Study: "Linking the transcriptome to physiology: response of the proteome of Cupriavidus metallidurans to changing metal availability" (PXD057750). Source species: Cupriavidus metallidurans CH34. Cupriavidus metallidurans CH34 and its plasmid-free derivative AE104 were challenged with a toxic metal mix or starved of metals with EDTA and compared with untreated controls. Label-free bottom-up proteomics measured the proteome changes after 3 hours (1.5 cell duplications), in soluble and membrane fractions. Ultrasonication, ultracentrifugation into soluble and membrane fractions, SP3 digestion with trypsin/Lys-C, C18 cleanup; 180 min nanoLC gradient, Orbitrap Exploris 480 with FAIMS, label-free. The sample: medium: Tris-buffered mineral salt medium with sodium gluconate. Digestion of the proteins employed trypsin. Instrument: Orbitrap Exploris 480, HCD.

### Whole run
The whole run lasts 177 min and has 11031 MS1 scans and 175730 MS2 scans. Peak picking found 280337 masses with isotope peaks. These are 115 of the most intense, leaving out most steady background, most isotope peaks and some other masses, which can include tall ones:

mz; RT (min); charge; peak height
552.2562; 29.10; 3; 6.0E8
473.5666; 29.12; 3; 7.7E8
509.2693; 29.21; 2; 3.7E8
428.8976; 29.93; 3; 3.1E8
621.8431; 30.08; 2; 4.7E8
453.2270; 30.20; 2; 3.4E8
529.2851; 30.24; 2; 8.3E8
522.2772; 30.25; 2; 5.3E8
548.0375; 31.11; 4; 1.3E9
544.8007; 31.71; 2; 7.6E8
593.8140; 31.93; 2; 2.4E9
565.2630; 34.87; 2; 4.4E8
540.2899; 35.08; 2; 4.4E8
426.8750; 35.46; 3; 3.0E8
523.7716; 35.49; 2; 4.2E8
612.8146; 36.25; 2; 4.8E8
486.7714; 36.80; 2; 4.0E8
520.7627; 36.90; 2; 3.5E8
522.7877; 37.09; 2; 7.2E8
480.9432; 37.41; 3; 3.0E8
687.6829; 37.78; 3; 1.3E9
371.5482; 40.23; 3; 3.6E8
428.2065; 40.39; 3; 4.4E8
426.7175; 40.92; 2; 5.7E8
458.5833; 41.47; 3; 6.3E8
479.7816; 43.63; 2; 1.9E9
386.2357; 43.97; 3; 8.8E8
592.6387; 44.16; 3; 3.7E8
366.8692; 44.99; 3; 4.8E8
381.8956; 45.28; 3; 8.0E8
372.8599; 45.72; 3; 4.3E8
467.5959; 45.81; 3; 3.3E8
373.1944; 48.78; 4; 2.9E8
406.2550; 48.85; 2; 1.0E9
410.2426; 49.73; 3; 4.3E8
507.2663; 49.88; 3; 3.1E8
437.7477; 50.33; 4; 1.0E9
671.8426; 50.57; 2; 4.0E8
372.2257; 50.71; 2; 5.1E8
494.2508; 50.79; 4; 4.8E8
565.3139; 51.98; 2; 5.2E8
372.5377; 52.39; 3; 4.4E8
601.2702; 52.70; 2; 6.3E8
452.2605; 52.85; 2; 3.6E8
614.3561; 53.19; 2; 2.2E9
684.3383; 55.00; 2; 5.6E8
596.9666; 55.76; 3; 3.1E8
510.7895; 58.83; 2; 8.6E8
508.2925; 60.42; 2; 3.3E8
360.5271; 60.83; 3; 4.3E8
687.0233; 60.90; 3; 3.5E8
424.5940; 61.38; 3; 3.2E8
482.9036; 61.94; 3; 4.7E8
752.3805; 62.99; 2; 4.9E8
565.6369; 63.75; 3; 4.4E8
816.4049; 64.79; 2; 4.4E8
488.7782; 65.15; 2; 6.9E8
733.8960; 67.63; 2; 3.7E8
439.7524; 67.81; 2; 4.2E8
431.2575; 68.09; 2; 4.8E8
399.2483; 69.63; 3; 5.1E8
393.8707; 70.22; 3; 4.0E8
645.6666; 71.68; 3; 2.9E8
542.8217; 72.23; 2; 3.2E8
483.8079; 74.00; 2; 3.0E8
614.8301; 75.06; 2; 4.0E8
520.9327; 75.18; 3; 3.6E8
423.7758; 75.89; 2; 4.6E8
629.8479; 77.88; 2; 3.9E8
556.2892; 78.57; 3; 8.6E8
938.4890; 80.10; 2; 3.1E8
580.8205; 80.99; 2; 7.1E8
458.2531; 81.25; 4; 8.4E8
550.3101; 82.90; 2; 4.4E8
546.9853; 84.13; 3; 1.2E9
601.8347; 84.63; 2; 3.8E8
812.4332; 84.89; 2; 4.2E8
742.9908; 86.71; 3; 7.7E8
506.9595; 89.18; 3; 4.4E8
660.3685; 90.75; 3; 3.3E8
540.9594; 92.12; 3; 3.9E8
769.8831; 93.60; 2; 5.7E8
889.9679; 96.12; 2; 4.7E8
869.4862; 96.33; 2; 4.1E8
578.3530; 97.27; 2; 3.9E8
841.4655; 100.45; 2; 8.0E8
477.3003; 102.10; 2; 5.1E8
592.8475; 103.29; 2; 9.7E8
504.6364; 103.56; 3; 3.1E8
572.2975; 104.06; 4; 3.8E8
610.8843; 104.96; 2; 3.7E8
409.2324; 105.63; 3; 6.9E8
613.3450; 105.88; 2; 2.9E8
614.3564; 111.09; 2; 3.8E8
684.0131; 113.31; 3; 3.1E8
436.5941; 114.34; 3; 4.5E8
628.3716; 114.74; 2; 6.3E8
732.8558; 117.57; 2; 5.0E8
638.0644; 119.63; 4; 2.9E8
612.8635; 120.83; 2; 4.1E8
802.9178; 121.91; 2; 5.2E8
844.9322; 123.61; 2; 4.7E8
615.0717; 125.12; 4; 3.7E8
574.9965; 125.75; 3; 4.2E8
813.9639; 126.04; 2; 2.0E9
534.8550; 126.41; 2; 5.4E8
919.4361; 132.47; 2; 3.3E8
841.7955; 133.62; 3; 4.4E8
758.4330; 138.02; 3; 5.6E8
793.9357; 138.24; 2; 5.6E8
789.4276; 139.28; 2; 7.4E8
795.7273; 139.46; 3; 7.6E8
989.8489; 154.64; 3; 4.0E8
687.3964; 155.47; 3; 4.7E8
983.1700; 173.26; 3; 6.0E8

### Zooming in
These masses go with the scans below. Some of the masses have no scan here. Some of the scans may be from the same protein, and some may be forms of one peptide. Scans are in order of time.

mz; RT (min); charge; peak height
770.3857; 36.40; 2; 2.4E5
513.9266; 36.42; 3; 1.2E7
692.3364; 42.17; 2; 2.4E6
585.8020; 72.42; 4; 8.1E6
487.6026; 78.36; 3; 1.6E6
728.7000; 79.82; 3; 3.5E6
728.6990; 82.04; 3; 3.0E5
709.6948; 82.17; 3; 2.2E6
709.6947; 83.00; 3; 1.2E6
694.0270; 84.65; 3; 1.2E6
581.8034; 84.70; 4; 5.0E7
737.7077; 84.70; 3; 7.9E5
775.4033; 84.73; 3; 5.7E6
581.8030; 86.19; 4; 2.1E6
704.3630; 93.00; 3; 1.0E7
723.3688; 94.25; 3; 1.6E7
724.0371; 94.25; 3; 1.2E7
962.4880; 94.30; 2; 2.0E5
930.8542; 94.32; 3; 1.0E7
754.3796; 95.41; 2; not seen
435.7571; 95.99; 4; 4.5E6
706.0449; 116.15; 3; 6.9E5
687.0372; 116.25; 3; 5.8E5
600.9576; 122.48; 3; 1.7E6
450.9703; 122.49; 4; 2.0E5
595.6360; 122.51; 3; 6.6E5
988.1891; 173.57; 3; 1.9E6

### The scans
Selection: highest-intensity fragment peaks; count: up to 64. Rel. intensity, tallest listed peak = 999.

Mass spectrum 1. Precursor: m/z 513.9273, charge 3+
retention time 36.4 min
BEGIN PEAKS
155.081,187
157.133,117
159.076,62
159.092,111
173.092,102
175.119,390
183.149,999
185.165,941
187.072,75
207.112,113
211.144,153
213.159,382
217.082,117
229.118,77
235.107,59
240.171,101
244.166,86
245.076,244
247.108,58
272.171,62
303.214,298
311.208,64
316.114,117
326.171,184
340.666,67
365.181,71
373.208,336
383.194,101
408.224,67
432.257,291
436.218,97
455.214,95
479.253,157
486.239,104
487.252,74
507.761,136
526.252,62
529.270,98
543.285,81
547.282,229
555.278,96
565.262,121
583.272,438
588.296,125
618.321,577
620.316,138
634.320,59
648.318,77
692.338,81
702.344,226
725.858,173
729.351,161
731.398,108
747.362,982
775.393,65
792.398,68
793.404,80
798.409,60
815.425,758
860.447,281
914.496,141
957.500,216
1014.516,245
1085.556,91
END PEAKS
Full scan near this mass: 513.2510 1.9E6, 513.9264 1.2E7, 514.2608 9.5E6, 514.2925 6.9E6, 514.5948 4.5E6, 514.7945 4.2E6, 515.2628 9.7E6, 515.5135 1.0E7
What it could be:
* PIDEAGPIEADEKR - near certain
Marked peaks: 155.08 [internal-GP] | 159.08 [internal-AD-CO] | 175.12 [y1] | 183.15 [a2] | 187.07 [internal-AD] | 211.14 [b2] | 217.08 [internal-DE-CO] | 229.12 [internal-ID] | 245.08 [internal-DE] | 303.21 [y2] | 316.11 [internal-DEA] | 326.17 [b3] | 365.18 [y6-H2O²⁺] | 432.26 [y3] | 455.21 [b4] | 479.25 [y8²⁺] | 507.76 [y9²⁺] | 526.25 [b5] | 529.27 [y4-H2O] | 543.29 [y10²⁺] | 547.28 [y4] | 555.28 [a6] | 565.26 [b6-H2O] | 583.27 [b6] | 618.32 [y5] | 729.35 [y6-H2O] | 747.36 [y6] | 775.39 [b8-H2O] | 793.40 [b8] | 860.45 [y7] | 957.50 [y8] | 1014.52 [y9] | 1085.56 [y10]

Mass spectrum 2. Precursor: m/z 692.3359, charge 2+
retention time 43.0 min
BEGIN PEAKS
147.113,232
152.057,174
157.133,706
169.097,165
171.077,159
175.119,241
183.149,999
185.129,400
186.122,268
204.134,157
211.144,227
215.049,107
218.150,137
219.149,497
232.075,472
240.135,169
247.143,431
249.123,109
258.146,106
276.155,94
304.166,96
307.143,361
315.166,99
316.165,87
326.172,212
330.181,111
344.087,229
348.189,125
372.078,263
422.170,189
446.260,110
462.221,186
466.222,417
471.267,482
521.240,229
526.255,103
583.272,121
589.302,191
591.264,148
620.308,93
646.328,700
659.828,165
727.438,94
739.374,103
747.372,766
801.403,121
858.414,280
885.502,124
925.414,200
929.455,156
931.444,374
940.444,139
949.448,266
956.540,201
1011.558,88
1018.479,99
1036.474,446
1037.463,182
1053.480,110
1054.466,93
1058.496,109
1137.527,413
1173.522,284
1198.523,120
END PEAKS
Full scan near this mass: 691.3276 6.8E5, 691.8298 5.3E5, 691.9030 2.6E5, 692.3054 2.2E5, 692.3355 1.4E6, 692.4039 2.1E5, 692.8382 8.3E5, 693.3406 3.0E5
Relative to scan 1, this peptide measures about 156.10 Da lighter. The peaks in common include scan 1's b2, b3, b5 and b6. Moved by the same mass: scan 1's y2 to 147.11 (y1 here), y3 to 276.16 (y2 here), y5 to 462.22 (y4 here), y6 to 591.26 (y5 here), y8 to 801.40 (y7 here).
What it could be:
* PIDEAGPIEADEK - near certain
Marked peaks: 147.11 [y1] | 183.15 [a2] | 211.14 [b2] | 258.15 [y2-H2O] | 276.16 [y2] | 326.17 [b3] | 462.22 [y4] | 521.24 [y10-NH3²⁺] | 526.26 [b5] | 583.27 [b6] | 591.26 [y5] | 801.40 [y7] | 858.41 [y8] | 929.46 [y9] | 1058.50 [y10] | 1173.52 [y11]

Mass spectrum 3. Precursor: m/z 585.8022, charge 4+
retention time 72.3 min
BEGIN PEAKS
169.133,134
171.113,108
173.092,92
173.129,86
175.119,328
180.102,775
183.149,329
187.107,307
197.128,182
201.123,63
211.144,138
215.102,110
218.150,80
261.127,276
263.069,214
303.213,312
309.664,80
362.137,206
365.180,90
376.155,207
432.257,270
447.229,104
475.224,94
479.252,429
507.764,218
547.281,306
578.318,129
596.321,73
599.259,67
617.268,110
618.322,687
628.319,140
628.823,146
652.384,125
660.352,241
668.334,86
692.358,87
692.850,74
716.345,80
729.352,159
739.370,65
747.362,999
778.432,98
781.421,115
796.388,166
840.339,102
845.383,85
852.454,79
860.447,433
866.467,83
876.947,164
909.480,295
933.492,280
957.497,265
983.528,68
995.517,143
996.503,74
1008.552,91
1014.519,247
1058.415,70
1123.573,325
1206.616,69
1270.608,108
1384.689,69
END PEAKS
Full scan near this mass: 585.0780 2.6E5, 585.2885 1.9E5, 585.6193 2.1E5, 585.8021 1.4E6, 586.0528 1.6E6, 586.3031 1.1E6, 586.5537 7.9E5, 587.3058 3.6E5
Against scan 1, the neutral mass is about 800.42 Da heavier. The peaks in common include that scan's y4, y5, y6, y7, y8, y8²⁺, y9 and y9²⁺.
What it could be:
* IM[+15.9949]DVLGRPIDEAGPIEADEKR - near certain
Marked peaks: 171.11 [internal-LG] | 175.12 [y1] | 183.15 [internal-PI-CO] | 187.11 [internal-DV-CO] | 197.13 [b2-CH4SO] | 211.14 [internal-PI] | 215.10 [internal-DV] | 261.13 [b2] | 263.07 [internal-M[+15.9949]D] | 303.21 [y2] | 309.66 [y5²⁺] | 362.14 [internal-M[+15.9949]DV] | 365.18 [y6-H2O²⁺] | 376.16 [b3] | 432.26 [y3] | 447.23 [a4] | 475.22 [b4] | 479.25 [y8²⁺] | 507.76 [y9²⁺] | 547.28 [y4] | 618.32 [y5] | 628.32 [b11²⁺] | 628.82 [b11²⁺ M+1] | 692.36 [b13²⁺] | 729.35 [y6-H2O] | 747.36 [y6] | 860.45 [y7] | 876.95 [y16²⁺] | 933.49 [y17²⁺] | 957.50 [y8] | 996.50 [y9-H2O] | 1014.52 [y9]
Further peaks fit a co-eluting peptide: HTGSSFVEMSIVSSTGK, 3+, precursor 585.29. Ions: 578.32 [y6] | 617.27 [b6] | 778.43 [y8] | 845.38 [b8]

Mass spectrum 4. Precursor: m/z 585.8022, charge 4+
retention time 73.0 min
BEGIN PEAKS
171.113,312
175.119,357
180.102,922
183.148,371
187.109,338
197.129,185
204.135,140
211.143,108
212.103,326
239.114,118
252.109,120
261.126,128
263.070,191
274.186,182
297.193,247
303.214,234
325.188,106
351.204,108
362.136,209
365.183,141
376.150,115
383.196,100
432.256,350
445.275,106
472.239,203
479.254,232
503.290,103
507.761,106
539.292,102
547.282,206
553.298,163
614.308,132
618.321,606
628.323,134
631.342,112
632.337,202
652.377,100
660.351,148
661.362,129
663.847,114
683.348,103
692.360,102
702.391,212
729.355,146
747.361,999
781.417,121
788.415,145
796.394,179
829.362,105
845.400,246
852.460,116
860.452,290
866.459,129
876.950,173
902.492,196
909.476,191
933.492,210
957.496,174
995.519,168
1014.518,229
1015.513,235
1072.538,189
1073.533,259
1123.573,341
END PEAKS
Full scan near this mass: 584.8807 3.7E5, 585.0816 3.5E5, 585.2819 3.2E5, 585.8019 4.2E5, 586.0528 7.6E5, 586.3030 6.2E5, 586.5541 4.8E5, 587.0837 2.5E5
Same precursor as scan 3. Recurring here: scan 3's y6, y7, y8, y8²⁺, y9, y9²⁺, y16²⁺ and y17²⁺.
What it could be:
* IM[+15.9949]DVLGRPIDEAGPIEADEKR - near certain
Marked peaks: 175.12 [y1] | 197.13 [b2-CH4SO] | 261.13 [b2] | 303.21 [y2] | 362.14 [internal-M[+15.9949]DV] | 365.18 [y6-H2O²⁺] | 376.15 [b3] | 432.26 [y3] | 479.25 [y8²⁺] | 507.76 [y9²⁺] | 547.28 [y4] | 618.32 [y5] | 628.32 [b11²⁺] | 663.85 [b12²⁺] | 683.35 [b13-H2O²⁺] | 692.36 [b13²⁺] | 729.36 [y6-H2O] | 747.36 [y6] | 788.42 [b15-H2O²⁺] | 860.45 [y7] | 876.95 [y16²⁺] | 933.49 [y17²⁺] | 957.50 [y8] | 1014.52 [y9] | 1015.51 [y9 M+1]

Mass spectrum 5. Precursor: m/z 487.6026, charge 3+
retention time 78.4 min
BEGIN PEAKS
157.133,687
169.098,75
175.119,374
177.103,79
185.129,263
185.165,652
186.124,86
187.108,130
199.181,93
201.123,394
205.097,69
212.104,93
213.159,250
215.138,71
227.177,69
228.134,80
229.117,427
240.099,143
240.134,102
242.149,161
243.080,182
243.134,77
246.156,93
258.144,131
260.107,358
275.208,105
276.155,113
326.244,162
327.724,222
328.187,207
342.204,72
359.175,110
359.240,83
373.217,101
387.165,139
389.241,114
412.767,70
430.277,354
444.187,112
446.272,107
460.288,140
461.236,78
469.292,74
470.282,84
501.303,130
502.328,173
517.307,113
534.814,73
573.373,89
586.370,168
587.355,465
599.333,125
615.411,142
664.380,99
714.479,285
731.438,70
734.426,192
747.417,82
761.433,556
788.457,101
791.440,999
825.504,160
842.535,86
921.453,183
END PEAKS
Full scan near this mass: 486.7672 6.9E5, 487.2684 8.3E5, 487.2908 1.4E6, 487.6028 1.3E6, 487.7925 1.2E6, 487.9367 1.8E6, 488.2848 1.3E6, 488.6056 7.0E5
What it could be:
* VIDLVC[+57.0215]PFAK[+57.0215]GGK - toss-up
* VIDLVC[+57.0215]PFAKGGK[+57.0215] - long shot
The peaks do not settle the modification site.
Marked peaks (first sequence): 185.17 [a2] | 186.12 [y2-H2O] | 187.11 [y2-NH3] | 213.16 [b2] | 328.19 [b3] | 342.20 [internal-IDL] | 446.27 [y4] | 461.24 [y8²⁺] | 517.31 [y5] | 664.38 [y6] | 761.43 [y7] | 921.45 [y8]

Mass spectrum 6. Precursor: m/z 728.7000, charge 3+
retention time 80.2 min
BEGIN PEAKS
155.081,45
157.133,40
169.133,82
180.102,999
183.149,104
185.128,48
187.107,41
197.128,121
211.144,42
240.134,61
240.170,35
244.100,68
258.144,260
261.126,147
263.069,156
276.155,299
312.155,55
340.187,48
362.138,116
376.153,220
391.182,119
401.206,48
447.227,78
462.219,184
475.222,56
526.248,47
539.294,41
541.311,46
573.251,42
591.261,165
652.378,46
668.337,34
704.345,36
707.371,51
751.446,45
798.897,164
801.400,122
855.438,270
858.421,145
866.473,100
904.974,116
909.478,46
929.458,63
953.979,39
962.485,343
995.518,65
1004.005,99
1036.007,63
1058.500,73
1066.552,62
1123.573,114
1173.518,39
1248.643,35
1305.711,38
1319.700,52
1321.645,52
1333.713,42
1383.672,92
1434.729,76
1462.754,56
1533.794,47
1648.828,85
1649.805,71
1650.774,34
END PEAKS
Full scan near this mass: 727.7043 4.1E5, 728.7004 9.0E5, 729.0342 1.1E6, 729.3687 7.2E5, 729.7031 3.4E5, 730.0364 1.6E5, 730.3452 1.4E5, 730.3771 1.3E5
Against scan 3, the neutral mass is about 156.10 Da lighter. The peaks in common include scan 3's b2, b3 and b4. Shifted by that mass: that scan's y3 to 276.16 (y2 here), y4 to 391.18 (y3 here), y5 to 462.22 (y4 here), y6 to 591.26 (y5 here), y7 to 704.35 (y6 here).
What it could be:
* IM[+15.9949]DVLGRPIDEAGPIEADEK - near certain
Marked peaks: 155.08 [internal-GP] | 183.15 [internal-PI-CO] | 197.13 [b2-CH4SO] | 211.14 [internal-PI] | 258.14 [y2-H2O] | 261.13 [b2] | 263.07 [internal-M[+15.9949]D] | 276.16 [y2] | 312.16 [b3-CH4SO] | 340.19 [internal-PIE] | 362.14 [internal-M[+15.9949]DV] | 376.15 [b3] | 391.18 [y3] | 401.21 [y7²⁺] | 447.23 [a4] | 462.22 [y4] | 475.22 [b4] | 526.25 [internal-PIDEA] | 573.25 [y5-H2O] | 591.26 [y5] | 704.35 [y6] | 707.37 [parent-CH4SO³⁺] | 798.90 [y15²⁺] | 801.40 [y7] | 855.44 [y16²⁺] | 858.42 [y8] | 904.97 [y17²⁺] | 929.46 [y9] | 953.98 [y18-NH3²⁺] | 962.49 [y18²⁺] | 1004.01 [y19-CH4SO²⁺] | 1036.01 [y19²⁺] | 1058.50 [y10] | 1173.52 [y11] | 1319.70 [b13-CH4SO]

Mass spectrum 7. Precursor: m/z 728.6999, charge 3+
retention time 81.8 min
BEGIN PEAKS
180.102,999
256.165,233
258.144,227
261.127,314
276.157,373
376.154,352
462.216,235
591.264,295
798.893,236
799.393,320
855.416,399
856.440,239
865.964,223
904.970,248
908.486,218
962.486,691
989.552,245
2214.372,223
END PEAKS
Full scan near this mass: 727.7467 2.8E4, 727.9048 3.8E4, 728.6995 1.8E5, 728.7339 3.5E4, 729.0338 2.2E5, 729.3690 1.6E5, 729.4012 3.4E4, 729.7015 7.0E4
The same precursor as scan 6, but 2 min later. The peaks in common include scan 6's b2, b3, y2, y4, y5, y15²⁺, y17²⁺ and y18²⁺.
What it could be:
* IM[+15.9949]DVLGRPIDEAGPIEADEK - very likely
Marked peaks: 258.14 [y2-H2O] | 261.13 [b2] | 276.16 [y2] | 376.15 [b3] | 462.22 [y4] | 591.26 [y5] | 798.89 [y15²⁺] | 799.39 [y15²⁺ M+1] | 904.97 [y17²⁺] | 962.49 [y18²⁺]

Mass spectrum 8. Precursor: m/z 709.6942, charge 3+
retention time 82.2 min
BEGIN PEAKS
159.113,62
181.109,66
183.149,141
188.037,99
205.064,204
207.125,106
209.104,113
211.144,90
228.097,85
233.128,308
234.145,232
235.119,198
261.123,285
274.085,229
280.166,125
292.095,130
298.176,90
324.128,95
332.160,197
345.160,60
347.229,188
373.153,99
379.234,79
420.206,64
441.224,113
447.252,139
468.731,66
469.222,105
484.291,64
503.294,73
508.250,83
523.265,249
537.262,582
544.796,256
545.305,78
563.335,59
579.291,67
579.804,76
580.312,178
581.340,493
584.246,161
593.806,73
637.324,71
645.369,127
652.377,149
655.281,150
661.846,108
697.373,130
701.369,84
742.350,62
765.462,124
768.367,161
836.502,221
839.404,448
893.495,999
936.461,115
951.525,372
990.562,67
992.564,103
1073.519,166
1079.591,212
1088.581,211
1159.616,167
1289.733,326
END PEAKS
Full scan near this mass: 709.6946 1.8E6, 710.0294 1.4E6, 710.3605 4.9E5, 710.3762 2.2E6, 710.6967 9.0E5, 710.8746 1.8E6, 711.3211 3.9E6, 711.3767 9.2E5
What it could be:
* GM[+15.9949]SVMSTGAPISVPVGHGTLGR - very likely
Marked peaks: 205.06 [b2] | 228.10 [b3-CH4SO] | 274.09 [b3-H2O] | 280.17 [internal-PIS-H2O] | 292.10 [b3] | 298.18 [internal-PIS] | 373.15 [b4-H2O] | 447.25 [y9²⁺] | 503.29 [y5] | 645.37 [y13²⁺] | 697.37 [y7] | 893.50 [y9] | 992.56 [y10] | 1079.59 [y11] | 1289.73 [y13]

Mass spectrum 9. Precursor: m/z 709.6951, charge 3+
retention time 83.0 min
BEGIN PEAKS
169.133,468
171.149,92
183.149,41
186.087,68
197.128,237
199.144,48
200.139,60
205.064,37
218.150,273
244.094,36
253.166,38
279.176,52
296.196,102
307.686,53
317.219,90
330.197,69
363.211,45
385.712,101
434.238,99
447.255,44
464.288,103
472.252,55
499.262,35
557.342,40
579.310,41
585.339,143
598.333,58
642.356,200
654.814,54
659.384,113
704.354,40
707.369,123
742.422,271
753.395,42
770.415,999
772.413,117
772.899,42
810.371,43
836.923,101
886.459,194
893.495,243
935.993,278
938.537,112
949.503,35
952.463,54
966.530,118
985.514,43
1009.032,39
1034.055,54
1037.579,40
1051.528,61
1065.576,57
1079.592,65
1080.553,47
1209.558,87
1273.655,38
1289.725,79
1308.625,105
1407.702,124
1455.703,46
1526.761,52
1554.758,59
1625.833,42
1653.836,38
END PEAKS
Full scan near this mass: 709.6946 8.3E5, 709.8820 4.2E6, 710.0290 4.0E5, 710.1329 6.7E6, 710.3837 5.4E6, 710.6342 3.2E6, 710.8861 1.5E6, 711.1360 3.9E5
What it could be:
* GM[+15.9949]SVMSTGAPISVPVGHGTLGR - toss-up
* GMSVM[+15.9949]STGAPISVPVGHGTLGR - long shot
The peaks do not settle the modification site.
Marked peaks (first sequence): 205.06 [b2] | 447.26 [y9²⁺] | 893.50 [y9] | 1079.59 [y11] | 1289.73 [y13]
Further peaks fit a co-eluting peptide: LRDSLGQPVVVENRPGAGGNLGADFVAK, 4+, precursor 709.88. Ions: 218.15 [y2] | 317.22 [y3] | 464.29 [y4] | 472.25 [b4] | 579.31 [y5] | 585.34 [b5] | 642.36 [b6] | 707.37 [y7] | 770.42 [b7] | 966.53 [b9] | 1273.66 [y14]

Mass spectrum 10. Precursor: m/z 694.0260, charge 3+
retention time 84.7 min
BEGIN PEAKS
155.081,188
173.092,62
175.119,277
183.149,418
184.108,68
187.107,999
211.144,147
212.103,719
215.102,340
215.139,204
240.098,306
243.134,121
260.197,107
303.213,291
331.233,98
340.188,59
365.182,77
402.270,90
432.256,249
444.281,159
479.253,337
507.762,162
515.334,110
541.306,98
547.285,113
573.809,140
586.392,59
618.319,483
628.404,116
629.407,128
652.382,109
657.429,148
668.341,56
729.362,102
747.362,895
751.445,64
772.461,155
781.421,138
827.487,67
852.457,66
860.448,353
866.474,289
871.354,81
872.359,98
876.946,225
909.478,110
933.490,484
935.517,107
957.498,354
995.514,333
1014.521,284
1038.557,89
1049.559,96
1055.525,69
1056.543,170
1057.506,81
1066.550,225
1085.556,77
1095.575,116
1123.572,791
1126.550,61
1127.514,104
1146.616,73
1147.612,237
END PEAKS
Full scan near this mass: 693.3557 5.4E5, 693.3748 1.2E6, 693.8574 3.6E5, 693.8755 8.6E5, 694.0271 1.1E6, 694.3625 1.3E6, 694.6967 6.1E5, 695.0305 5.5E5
Against scan 1, this peptide measures about 540.30 Da heavier. Recurring here: scan 1's y5, y6, y7, y8, y8²⁺, y9, y9²⁺ and y10. Shifted by that mass: scan 1's b2 to 751.45 (b7 here), b3 to 866.47 (b8 here), b4 to 995.51 (b9 here), b5 to 1066.55 (b10 here), b6 to 1123.57 (b11 here).
What it could be:
* DVLGRPIDEAGPIEADEKR - near certain
Marked peaks: 155.08 [internal-GP] | 175.12 [y1] | 183.15 [internal-PI-CO] | 187.11 [a2] | 211.14 [internal-PI] | 215.10 [b2] | 215.14 [internal-IE-CO] | 243.13 [internal-IE] | 303.21 [y2] | 340.19 [internal-PIE] | 365.18 [y6-H2O²⁺] | 432.26 [y3] | 479.25 [y8²⁺] | 507.76 [y9²⁺] | 541.31 [b5] | 547.29 [y4] | 618.32 [y5] | 747.36 [y6] | 751.45 [b7] | 860.45 [y7] | 866.47 [b8] | 876.95 [y16²⁺] | 933.49 [y17²⁺] | 957.50 [y8] | 995.51 [b9] | 1014.52 [y9] | 1038.56 [a10] | 1066.55 [b10] | 1085.56 [y10] | 1095.58 [a11] | 1123.57 [b11]

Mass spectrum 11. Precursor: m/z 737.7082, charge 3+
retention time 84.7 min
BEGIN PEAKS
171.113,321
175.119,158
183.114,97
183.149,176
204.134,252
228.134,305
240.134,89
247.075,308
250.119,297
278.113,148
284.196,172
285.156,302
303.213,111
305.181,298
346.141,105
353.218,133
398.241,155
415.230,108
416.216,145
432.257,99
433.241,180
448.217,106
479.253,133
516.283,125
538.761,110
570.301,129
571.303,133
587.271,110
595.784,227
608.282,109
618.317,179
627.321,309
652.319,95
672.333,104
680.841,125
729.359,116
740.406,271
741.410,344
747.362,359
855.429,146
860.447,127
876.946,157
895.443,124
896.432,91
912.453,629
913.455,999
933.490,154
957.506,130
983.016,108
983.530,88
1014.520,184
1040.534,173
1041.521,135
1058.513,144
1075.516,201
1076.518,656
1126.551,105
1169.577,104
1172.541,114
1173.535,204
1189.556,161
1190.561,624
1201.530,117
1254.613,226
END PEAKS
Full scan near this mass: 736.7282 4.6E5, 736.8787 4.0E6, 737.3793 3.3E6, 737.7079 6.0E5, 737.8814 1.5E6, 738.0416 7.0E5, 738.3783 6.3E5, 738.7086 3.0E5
Against scan 10, this peptide measures about 131.05 Da heavier. Shared peaks include scan 10's y5, y6, y7, y8, y8²⁺, y9, y16²⁺ and y17²⁺. Moved by the same mass: that scan's b2 to 346.14 (b3 here), b9 to 1126.55 (b10 here), b11 to 1254.61 (b12 here).
What it could be:
* MDVLGRPIDEAGPIEADEKR - near certain
Marked peaks: 175.12 [y1] | 247.08 [b2] | 303.21 [y2] | 346.14 [b3] | 415.23 [y3-NH3] | 432.26 [y3] | 479.25 [y8²⁺] | 618.32 [y5] | 729.36 [y6-H2O] | 747.36 [y6] | 860.45 [y7] | 876.95 [y16²⁺] | 933.49 [y17²⁺] | 957.51 [y8] | 983.02 [y18²⁺] | 1014.52 [y9] | 1040.53 [y19²⁺] | 1126.55 [b10] | 1254.61 [b12]

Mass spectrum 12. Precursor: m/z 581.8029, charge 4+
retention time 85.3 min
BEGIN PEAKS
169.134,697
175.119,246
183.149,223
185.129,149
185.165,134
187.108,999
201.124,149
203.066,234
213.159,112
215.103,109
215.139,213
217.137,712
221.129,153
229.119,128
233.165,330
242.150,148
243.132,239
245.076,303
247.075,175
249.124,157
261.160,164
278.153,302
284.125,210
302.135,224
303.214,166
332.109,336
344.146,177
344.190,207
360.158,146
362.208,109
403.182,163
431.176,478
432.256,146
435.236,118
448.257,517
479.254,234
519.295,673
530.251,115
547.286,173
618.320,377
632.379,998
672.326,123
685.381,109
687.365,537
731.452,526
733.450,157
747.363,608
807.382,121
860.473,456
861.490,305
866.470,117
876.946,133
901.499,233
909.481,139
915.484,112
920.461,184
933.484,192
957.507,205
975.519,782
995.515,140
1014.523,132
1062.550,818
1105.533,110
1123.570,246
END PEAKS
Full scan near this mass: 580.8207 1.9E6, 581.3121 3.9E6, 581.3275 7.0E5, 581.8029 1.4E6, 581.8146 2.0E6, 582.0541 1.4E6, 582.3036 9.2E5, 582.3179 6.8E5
Against scan 3, this peptide measures about 16.00 Da lighter. The peaks in common include that scan's y4, y5, y6, y8, y8²⁺, y9, y16²⁺ and y17²⁺. Shifted by that mass: that scan's b3 to 360.16.
What it could be:
* IMDVLGRPIDEAGPIEADEKR - near certain
Marked peaks: 175.12 [y1] | 217.14 [a2] | 303.21 [y2] | 360.16 [b3] | 432.26 [y3] | 479.25 [y8²⁺] | 530.25 [y4-NH3] | 547.29 [y4] | 618.32 [y5] | 747.36 [y6] | 876.95 [y16²⁺] | 933.48 [y17²⁺] | 957.51 [y8] | 1014.52 [y9]
Further peaks fit a co-eluting peptide: VSDQVIAGLMK, 2+, precursor 580.82. Ions: 187.11 [b2] | 278.15 [y2] | 302.14 [b3] | 448.26 [y4] | 519.30 [y5] | 632.38 [y6] | 731.45 [y7]

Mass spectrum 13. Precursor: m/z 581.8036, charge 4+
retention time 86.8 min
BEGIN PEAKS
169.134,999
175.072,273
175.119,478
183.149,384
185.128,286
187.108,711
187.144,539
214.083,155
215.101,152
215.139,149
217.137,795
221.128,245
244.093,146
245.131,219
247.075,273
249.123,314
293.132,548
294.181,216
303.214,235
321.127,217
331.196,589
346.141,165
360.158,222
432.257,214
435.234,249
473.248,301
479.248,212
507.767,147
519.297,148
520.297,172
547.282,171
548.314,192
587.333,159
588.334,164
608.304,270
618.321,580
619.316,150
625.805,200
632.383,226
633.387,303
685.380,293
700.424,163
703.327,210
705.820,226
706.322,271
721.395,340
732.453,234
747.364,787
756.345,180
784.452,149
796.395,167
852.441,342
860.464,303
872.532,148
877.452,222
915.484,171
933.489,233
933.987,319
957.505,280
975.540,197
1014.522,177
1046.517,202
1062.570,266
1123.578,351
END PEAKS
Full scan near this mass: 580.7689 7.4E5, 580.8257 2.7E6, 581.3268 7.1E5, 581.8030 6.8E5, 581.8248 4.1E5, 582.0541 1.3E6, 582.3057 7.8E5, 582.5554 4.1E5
The same precursor as scan 12, but 2 min later. Recurring here: scan 12's y2, y3, y4, y5, y6, y8, y9 and y17²⁺.
What it could be:
* IMDVLGRPIDEAGPIEADEKR - near certain
Marked peaks: 175.12 [y1] | 217.14 [a2] | 245.13 [b2] | 303.21 [y2] | 346.14 [internal-MDV] | 360.16 [b3] | 432.26 [y3] | 507.77 [y9²⁺] | 547.28 [y4] | 618.32 [y5] | 747.36 [y6] | 933.49 [y17²⁺] | 933.99 [y17²⁺ M+1] | 957.51 [y8] | 1014.52 [y9]

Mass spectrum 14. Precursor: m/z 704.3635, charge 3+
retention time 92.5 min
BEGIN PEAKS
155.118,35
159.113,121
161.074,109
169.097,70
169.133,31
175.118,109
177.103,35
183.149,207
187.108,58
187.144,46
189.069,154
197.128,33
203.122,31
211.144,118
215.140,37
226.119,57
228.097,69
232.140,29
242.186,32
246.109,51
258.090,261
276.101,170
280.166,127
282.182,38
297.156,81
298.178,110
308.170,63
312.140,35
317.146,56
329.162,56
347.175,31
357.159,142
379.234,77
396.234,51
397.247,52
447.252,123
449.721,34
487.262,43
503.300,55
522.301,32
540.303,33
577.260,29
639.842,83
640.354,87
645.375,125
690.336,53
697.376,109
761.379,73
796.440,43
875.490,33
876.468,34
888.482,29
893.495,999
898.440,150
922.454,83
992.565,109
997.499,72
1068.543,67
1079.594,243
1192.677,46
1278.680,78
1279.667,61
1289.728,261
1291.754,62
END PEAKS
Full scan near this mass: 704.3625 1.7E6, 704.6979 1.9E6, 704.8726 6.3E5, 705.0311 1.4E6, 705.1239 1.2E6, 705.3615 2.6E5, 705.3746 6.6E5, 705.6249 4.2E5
Compared with scan 8, the neutral mass is about 15.99 Da lighter. Shared peaks include scan 8's y5, y7, y9, y9²⁺, y10, y11, y13 and y13²⁺. Shifted by that mass: that scan's b2 to 189.07, b3 to 276.10.
What it could be:
* GMSVMSTGAPISVPVGHGTLGR - near certain
Marked peaks: 159.11 [internal-SV-CO] | 161.07 [a2] | 169.10 [internal-AP] | 169.13 [internal-VP-CO] | 175.12 [y1] | 183.15 [internal-PI-CO] | 187.11 [internal-SV] | 187.14 [internal-TL-CO] | 189.07 [b2] | 197.13 [internal-VP] | 211.14 [internal-PI] | 215.14 [internal-TL] | 226.12 [internal-GAP] | 228.10 [internal-STG-H2O] | 232.14 [y2] | 246.11 [internal-STG] | 258.09 [b3-H2O] | 276.10 [b3] | 280.17 [internal-PIS-H2O] | 282.18 [internal-API] | 298.18 [internal-PIS] | 317.15 [internal-STGA] | 357.16 [b4-H2O] | 397.25 [internal-PISV] | 447.25 [y9²⁺] | 503.30 [y5] | 540.30 [y11²⁺] | 640.35 [y6] | 645.38 [y13²⁺] | 697.38 [y7] | 796.44 [y8] | 875.49 [y9-H2O] | 876.47 [y9-NH3] | 893.50 [y9] | 992.57 [y10] | 1079.59 [y11] | 1192.68 [y12] | 1289.73 [y13]
Further peaks fit a co-eluting peptide: LKPAQVNTPAGFEANPLAVHAISEADR, 4+, precursor 704.87. Ions: 242.19 [b2] | 577.26 [y5] | 690.34 [y6] | 761.38 [y7] | 898.44 [y8] | 997.50 [y9] | 1068.54 [y10] | 1278.68 [y12]

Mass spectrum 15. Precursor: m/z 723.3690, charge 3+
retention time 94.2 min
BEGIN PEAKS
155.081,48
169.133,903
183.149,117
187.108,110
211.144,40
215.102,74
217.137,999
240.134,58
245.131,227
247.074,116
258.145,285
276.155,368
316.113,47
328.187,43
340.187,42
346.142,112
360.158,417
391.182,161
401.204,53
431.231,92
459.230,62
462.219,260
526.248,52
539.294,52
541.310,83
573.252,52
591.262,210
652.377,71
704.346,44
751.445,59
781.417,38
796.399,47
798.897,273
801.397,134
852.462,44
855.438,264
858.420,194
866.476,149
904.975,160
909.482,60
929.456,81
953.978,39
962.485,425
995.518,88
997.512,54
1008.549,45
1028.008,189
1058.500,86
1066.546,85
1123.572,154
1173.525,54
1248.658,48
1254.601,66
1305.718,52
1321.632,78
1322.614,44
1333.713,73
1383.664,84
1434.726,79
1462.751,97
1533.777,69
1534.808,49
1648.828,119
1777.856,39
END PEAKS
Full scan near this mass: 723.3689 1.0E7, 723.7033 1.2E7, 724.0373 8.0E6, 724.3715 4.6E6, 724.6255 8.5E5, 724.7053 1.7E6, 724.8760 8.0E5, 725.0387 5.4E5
Compared with scan 7, this peptide measures about 15.99 Da lighter. The peaks in common include scan 7's y2, y4, y5, y15²⁺, y17²⁺ and y18²⁺. Moved by the same mass: that scan's b2 to 245.13, b3 to 360.16.
What it could be:
* IMDVLGRPIDEAGPIEADEK - near certain
Marked peaks: 155.08 [internal-GP] | 183.15 [internal-PI-CO] | 187.11 [internal-DV-CO] | 211.14 [internal-PI] | 215.10 [internal-DV] | 217.14 [a2] | 245.13 [b2] | 247.07 [internal-MD] | 258.15 [y2-H2O] | 276.16 [y2] | 316.11 [internal-DEA] | 328.19 [internal-DVL] | 340.19 [internal-PIE] | 346.14 [internal-MDV] | 360.16 [b3] | 391.18 [y3] | 401.20 [y7²⁺] | 431.23 [a4] | 459.23 [b4] | 462.22 [y4] | 526.25 [internal-PIDEA] | 573.25 [y5-H2O] | 591.26 [y5] | 704.35 [y6] | 798.90 [y15²⁺] | 801.40 [y7] | 855.44 [y16²⁺] | 858.42 [y8] | 904.98 [y17²⁺] | 929.46 [y9] | 953.98 [y18-NH3²⁺] | 962.49 [y18²⁺] | 1028.01 [y19²⁺] | 1058.50 [y10] | 1173.53 [y11] | 1383.66 [y13]

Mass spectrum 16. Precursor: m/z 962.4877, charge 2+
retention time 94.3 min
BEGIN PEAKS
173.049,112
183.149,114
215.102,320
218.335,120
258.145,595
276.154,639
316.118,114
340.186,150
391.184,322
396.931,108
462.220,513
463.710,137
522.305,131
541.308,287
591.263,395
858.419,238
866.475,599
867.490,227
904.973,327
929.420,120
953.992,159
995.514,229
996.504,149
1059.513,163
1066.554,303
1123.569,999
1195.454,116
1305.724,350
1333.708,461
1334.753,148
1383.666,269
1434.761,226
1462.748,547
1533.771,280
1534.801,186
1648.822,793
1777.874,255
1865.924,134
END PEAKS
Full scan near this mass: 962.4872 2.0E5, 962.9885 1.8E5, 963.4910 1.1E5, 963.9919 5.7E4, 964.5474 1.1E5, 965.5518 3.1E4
Compared with scan 10, this peptide measures about 156.10 Da lighter. The peaks in common include scan 10's b2, b5, b8, b9, b10 and b11. Shifted by that mass: scan 10's y3 to 276.15 (y2 here), y4 to 391.18 (y3 here), y5 to 462.22 (y4 here), y6 to 591.26 (y5 here), y9 to 858.42 (y8 here).
What it could be:
* DVLGRPIDEAGPIEADEK - near certain
Marked peaks: 215.10 [b2] | 258.15 [y2-H2O] | 276.15 [y2] | 340.19 [internal-PIE] | 391.18 [y3] | 462.22 [y4] | 541.31 [b5] | 591.26 [y5] | 858.42 [y8] | 866.48 [b8] | 904.97 [y17²⁺] | 995.51 [b9] | 1066.55 [b10] | 1123.57 [b11] | 1333.71 [b13] | 1383.67 [y13] | 1434.76 [a14] | 1462.75 [b14] | 1533.77 [b15] | 1648.82 [b16] | 1777.87 [b17]

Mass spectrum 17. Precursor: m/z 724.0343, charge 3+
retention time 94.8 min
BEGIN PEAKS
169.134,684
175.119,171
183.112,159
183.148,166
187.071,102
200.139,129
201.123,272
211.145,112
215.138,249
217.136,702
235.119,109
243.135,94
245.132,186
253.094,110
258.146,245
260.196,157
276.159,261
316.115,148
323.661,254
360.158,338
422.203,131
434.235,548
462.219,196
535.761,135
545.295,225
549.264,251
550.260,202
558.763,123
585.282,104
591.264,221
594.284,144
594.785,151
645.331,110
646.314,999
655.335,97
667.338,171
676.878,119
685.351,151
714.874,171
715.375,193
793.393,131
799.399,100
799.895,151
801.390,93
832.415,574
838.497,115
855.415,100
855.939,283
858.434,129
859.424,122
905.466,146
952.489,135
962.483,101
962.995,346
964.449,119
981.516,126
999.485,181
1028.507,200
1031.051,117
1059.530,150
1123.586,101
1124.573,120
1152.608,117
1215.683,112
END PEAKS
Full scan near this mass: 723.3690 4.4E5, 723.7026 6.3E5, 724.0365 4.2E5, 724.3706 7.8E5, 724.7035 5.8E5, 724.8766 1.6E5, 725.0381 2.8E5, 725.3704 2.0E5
What it could be:
* IMDVLGRPIDEAGPIEADEK selected as M+2 - likely
Marked peaks: 217.14 [a2] | 245.13 [b2] | 258.15 [y2-H2O] | 276.16 [y2] | 360.16 [b3] | 462.22 [y4] | 591.26 [y5] | 801.39 [y7] | 858.43 [y8] | 962.48 [y18²⁺]

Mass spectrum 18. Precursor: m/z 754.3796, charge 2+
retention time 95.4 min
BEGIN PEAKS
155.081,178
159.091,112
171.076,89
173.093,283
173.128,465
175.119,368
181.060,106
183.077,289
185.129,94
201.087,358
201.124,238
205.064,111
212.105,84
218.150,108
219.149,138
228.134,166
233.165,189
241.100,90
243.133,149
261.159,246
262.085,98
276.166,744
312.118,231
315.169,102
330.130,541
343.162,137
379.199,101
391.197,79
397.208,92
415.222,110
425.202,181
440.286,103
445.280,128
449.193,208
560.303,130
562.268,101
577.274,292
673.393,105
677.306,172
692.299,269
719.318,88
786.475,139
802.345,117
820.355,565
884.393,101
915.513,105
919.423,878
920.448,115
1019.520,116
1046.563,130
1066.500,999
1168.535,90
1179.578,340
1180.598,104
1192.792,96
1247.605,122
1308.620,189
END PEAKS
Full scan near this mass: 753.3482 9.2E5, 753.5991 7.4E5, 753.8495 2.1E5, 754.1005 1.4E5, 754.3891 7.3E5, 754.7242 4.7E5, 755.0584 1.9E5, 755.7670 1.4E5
What it could be:
* TVNM[+15.9949]MELIN[+0.9840]NIAK - very likely
Marked peaks: 173.13 [a2] | 201.12 [b2] | 218.15 [y2] | 315.17 [b3] | 445.28 [y4] | 560.30 [y5] | 673.39 [y6] | 786.48 [y7] | 915.51 [y8] | 1046.56 [y9]

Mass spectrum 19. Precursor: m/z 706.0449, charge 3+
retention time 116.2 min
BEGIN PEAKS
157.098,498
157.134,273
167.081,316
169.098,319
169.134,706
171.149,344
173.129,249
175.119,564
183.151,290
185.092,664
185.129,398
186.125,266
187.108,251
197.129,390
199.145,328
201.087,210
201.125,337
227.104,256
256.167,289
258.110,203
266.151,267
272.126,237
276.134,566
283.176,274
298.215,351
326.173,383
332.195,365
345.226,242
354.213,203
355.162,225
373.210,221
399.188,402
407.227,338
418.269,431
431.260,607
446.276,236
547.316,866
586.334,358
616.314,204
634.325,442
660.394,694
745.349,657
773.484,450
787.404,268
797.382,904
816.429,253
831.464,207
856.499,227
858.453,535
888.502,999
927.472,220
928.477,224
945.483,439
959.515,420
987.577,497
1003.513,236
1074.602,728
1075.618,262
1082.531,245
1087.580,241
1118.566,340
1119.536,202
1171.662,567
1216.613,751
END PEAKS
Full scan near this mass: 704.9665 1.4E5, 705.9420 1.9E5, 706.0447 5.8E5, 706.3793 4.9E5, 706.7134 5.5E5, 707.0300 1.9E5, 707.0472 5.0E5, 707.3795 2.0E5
What it could be:
* APK[+57.0215]FDELSPSVDLLETGIK - likely
Marked peaks: 169.10 [b2] | 201.13 [y4-NH3²⁺] | 272.13 [internal-SPS] | 354.21 [b3] | 399.19 [internal-PSVD] | 418.27 [y4] | 547.32 [y5] | 586.33 [y11²⁺] | 616.31 [b5] | 660.39 [y6] | 745.35 [b6] | 773.48 [y7] | 787.40 [internal-PK[+57.0215]FDEL] | 858.45 [b7] | 888.50 [y8] | 927.47 [b8-H2O] | 928.48 [b8-H2O M+1] | 945.48 [b8] | 987.58 [y9] | 1074.60 [y10] | 1171.66 [y11]

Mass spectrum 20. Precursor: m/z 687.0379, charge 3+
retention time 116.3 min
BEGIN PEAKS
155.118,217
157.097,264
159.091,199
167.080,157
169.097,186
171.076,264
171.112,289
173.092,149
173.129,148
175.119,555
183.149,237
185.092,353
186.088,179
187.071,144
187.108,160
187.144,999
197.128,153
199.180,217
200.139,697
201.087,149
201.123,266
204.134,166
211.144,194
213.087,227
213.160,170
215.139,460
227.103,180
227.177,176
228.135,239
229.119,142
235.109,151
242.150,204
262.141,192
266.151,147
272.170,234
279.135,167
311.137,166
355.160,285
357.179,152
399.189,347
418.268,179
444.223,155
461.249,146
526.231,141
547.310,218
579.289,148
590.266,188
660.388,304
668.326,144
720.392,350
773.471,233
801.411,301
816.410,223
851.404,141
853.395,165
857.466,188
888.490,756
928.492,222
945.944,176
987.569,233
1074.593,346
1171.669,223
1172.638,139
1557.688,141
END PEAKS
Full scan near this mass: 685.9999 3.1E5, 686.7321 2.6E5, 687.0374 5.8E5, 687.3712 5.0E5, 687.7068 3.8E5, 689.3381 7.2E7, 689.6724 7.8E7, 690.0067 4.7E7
What it could be:
* APKFDELSPSVDLLETGIK - near certain
Marked peaks: 169.10 [b2] | 201.12 [y4-NH3²⁺] | 399.19 [internal-PSVD] | 418.27 [y4] | 547.31 [y5] | 660.39 [y6] | 773.47 [y7] | 801.41 [b7] | 888.49 [y8] | 987.57 [y9] | 1074.59 [y10] | 1171.67 [y11]

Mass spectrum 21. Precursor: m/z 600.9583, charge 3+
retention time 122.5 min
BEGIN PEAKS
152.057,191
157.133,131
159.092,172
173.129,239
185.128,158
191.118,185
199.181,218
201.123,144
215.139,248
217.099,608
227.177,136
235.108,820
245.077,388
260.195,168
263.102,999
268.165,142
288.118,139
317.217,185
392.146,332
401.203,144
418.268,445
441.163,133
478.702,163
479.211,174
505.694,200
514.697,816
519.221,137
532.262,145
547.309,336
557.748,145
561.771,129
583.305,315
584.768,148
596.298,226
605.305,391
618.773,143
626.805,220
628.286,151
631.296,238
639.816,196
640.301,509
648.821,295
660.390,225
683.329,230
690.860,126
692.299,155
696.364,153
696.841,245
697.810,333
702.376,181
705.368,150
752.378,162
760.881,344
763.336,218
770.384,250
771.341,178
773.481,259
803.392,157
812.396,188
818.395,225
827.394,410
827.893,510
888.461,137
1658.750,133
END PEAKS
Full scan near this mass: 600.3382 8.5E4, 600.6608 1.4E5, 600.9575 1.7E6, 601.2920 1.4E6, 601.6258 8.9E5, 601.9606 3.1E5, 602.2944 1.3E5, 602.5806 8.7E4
Compared with scan 20, the neutral mass is about 258.24 Da lighter. Recurring here: that scan's y4, y5, y6 and y7.
What it could be:
* FDELSPSVDLLETGIK with a calcium ion in place of two protons (+37.947 Da) (unlocalised) - very likely
Marked peaks: 199.18 [internal-LL-CO] | 201.12 [y4-NH3²⁺] | 227.18 [internal-LL] | 235.11 [a2] | 245.08 [internal-DE] | 260.20 [y2] | 263.10 [b2] | 288.12 [internal-ETG] | 317.22 [y3] | 392.15 [b3] | 401.20 [internal-LETG] | 418.27 [y4] | 547.31 [y5] | 596.30 [y11-H2O²⁺] | 605.31 [y11²⁺] | 639.82 [y12-H2O²⁺] | 640.30 [y12-NH3²⁺] | 648.82 [y12²⁺] | 660.39 [y6] | 696.36 [y13-H2O²⁺] | 696.84 [y13-NH3²⁺] | 705.37 [y13²⁺] | 760.88 [y14-H2O²⁺] | 773.48 [y7] | 818.40 [y15-H2O²⁺] | 827.39 [y15²⁺] | 827.89 [y15²⁺ M+1]

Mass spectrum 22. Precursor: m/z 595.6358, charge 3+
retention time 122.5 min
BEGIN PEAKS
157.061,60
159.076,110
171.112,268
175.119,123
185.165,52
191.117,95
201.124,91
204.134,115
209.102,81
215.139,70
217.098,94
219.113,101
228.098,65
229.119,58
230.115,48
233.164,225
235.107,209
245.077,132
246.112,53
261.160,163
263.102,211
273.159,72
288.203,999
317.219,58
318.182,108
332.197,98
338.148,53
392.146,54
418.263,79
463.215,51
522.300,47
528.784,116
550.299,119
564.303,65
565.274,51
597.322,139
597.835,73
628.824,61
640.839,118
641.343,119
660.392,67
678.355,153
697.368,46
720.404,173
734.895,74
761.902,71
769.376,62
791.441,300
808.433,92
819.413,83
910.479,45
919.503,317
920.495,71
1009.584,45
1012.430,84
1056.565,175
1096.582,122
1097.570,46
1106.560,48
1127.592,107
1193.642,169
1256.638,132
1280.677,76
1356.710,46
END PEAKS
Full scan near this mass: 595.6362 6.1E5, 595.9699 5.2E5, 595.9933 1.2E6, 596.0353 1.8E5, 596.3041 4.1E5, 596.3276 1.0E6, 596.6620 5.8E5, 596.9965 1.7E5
Compared with scan 21, this peptide measures about 15.97 Da lighter. Recurring here: scan 21's b2, b3, y3, y4 and y6. Shifted by that mass, divided by the ion's charge: scan 21's y11²⁺ to 597.32, y12²⁺ to 640.84, y13²⁺ to 697.37, y15²⁺ to 819.41.
What it could be:
* FDELSPSVDLLETGIK with a sodium ion in place of a proton (+21.982 Da); the site is not settled - very likely
Marked peaks: 201.12 [y4-NH3²⁺] | 235.11 [a2] | 263.10 [b2] | 317.22 [y3] | 392.15 [b3] | 418.26 [y4] | 597.32 [y11²⁺] | 640.84 [y12²⁺] | 641.34 [y12²⁺ M+1] | 660.39 [y6] | 697.37 [y13²⁺] | 761.90 [y14²⁺] | 819.41 [y15²⁺] | 910.48 [y8] | 1012.43 [b9] | 1096.58 [y10] | 1193.64 [y11] | 1280.68 [y12]

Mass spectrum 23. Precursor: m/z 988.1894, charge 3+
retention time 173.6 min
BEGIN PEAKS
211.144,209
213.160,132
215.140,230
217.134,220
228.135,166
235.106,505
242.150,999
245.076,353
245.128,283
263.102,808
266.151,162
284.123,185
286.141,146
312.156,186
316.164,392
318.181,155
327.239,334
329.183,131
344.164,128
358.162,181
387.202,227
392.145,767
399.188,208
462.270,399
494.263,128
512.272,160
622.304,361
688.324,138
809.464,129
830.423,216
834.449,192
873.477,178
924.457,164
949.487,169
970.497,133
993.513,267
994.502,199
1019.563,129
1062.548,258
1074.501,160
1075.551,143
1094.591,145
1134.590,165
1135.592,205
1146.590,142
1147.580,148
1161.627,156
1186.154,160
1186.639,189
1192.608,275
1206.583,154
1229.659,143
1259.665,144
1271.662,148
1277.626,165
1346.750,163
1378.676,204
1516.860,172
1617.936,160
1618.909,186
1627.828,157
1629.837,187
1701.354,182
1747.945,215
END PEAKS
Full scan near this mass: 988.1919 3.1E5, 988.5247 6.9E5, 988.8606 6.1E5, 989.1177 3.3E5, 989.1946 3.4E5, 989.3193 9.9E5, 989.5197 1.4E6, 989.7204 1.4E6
Compared with scan 21, this peptide measures about 1161.69 Da heavier. The peaks in common include that scan's b2 and b3. Moved by the same mass, divided by the ion's charge: scan 21's y11²⁺ to 1186.15 (y21²⁺ here), y12²⁺ to 1229.66 (y22²⁺ here).
What it could be:
* FDELSPSVDLLETGIK[+57.0215]VIDLVC[+57.0215]PFAK - very likely
Marked peaks: 235.11 [a2] | 263.10 [b2] | 316.16 [internal-PFA] | 358.16 [internal-DEL] | 392.15 [b3] | 399.19 [internal-PSVD] | 462.27 [y4] | 512.27 [internal-PSVDL] | 622.30 [y5] | 809.46 [y14²⁺] | 834.45 [y7] | 949.49 [y8] | 1062.55 [y9] | 1161.63 [y10] | 1186.15 [y21²⁺] | 1229.66 [y22²⁺] | 1346.75 [y11] | 1516.86 [y13] | 1617.94 [y14]

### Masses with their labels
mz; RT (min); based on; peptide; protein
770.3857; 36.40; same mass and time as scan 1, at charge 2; PIDEAGPIEADEKR; atpD
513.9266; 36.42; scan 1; PIDEAGPIEADEKR; atpD
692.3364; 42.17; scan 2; PIDEAGPIEADEK; atpD
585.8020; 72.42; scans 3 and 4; IM[+15.9949]DVLGRPIDEAGPIEADEKR; atpD
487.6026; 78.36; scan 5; VIDLVC[+57.0215]PFAK[+57.0215]GGK (uncertain); atpD, if the peptide is right
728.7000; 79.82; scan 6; IM[+15.9949]DVLGRPIDEAGPIEADEK; atpD
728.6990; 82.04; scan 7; IM[+15.9949]DVLGRPIDEAGPIEADEK; atpD
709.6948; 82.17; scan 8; GM[+15.9949]SVMSTGAPISVPVGHGTLGR; atpD
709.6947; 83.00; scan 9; GM[+15.9949]SVMSTGAPISVPVGHGTLGR (only a guess); atpD, if the peptide is right
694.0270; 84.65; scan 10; DVLGRPIDEAGPIEADEKR; atpD
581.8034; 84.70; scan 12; IMDVLGRPIDEAGPIEADEKR; atpD
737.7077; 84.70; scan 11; MDVLGRPIDEAGPIEADEKR; atpD
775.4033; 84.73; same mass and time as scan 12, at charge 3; IMDVLGRPIDEAGPIEADEKR; atpD
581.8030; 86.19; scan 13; IMDVLGRPIDEAGPIEADEKR; atpD
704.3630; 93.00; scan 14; GMSVMSTGAPISVPVGHGTLGR; atpD
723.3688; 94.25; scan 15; IMDVLGRPIDEAGPIEADEK; atpD
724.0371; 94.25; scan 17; IMDVLGRPIDEAGPIEADEK selected as M+2 (uncertain); atpD, if the peptide is right
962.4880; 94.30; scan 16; DVLGRPIDEAGPIEADEK; atpD
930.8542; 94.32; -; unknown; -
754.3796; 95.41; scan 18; TVNM[+15.9949]MELIN[+0.9840]NIAK; atpD
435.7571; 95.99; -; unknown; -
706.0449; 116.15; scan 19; APK[+57.0215]FDELSPSVDLLETGIK (uncertain); atpD, if the peptide is right
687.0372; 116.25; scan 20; APKFDELSPSVDLLETGIK; atpD
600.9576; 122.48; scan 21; FDELSPSVDLLETGIK with a calcium ion in place of two protons (+37.947 Da) (unlocalised); atpD
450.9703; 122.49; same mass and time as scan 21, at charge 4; FDELSPSVDLLETGIK with a calcium ion in place of two protons (+37.947 Da) (unlocalised); atpD
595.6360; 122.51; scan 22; FDELSPSVDLLETGIK with a sodium ion in place of a proton (+21.982 Da) (unlocalised); atpD
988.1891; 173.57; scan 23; FDELSPSVDLLETGIK[+57.0215]VIDLVC[+57.0215]PFAK; atpD

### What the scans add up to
- Scans 1, 2, 3, 4, 6, 7, 8, 10, 11, 12, 13, 14, 15, 16, 18, 20, 21, 22 and 23: 12 peptides of ATP synthase subunit beta (atpD, Q1LHL0). These scans cover residues 72-114, 120-148 and 163-175 of its 467 residues. Scans 5, 9, 17 and 19 may belong here too.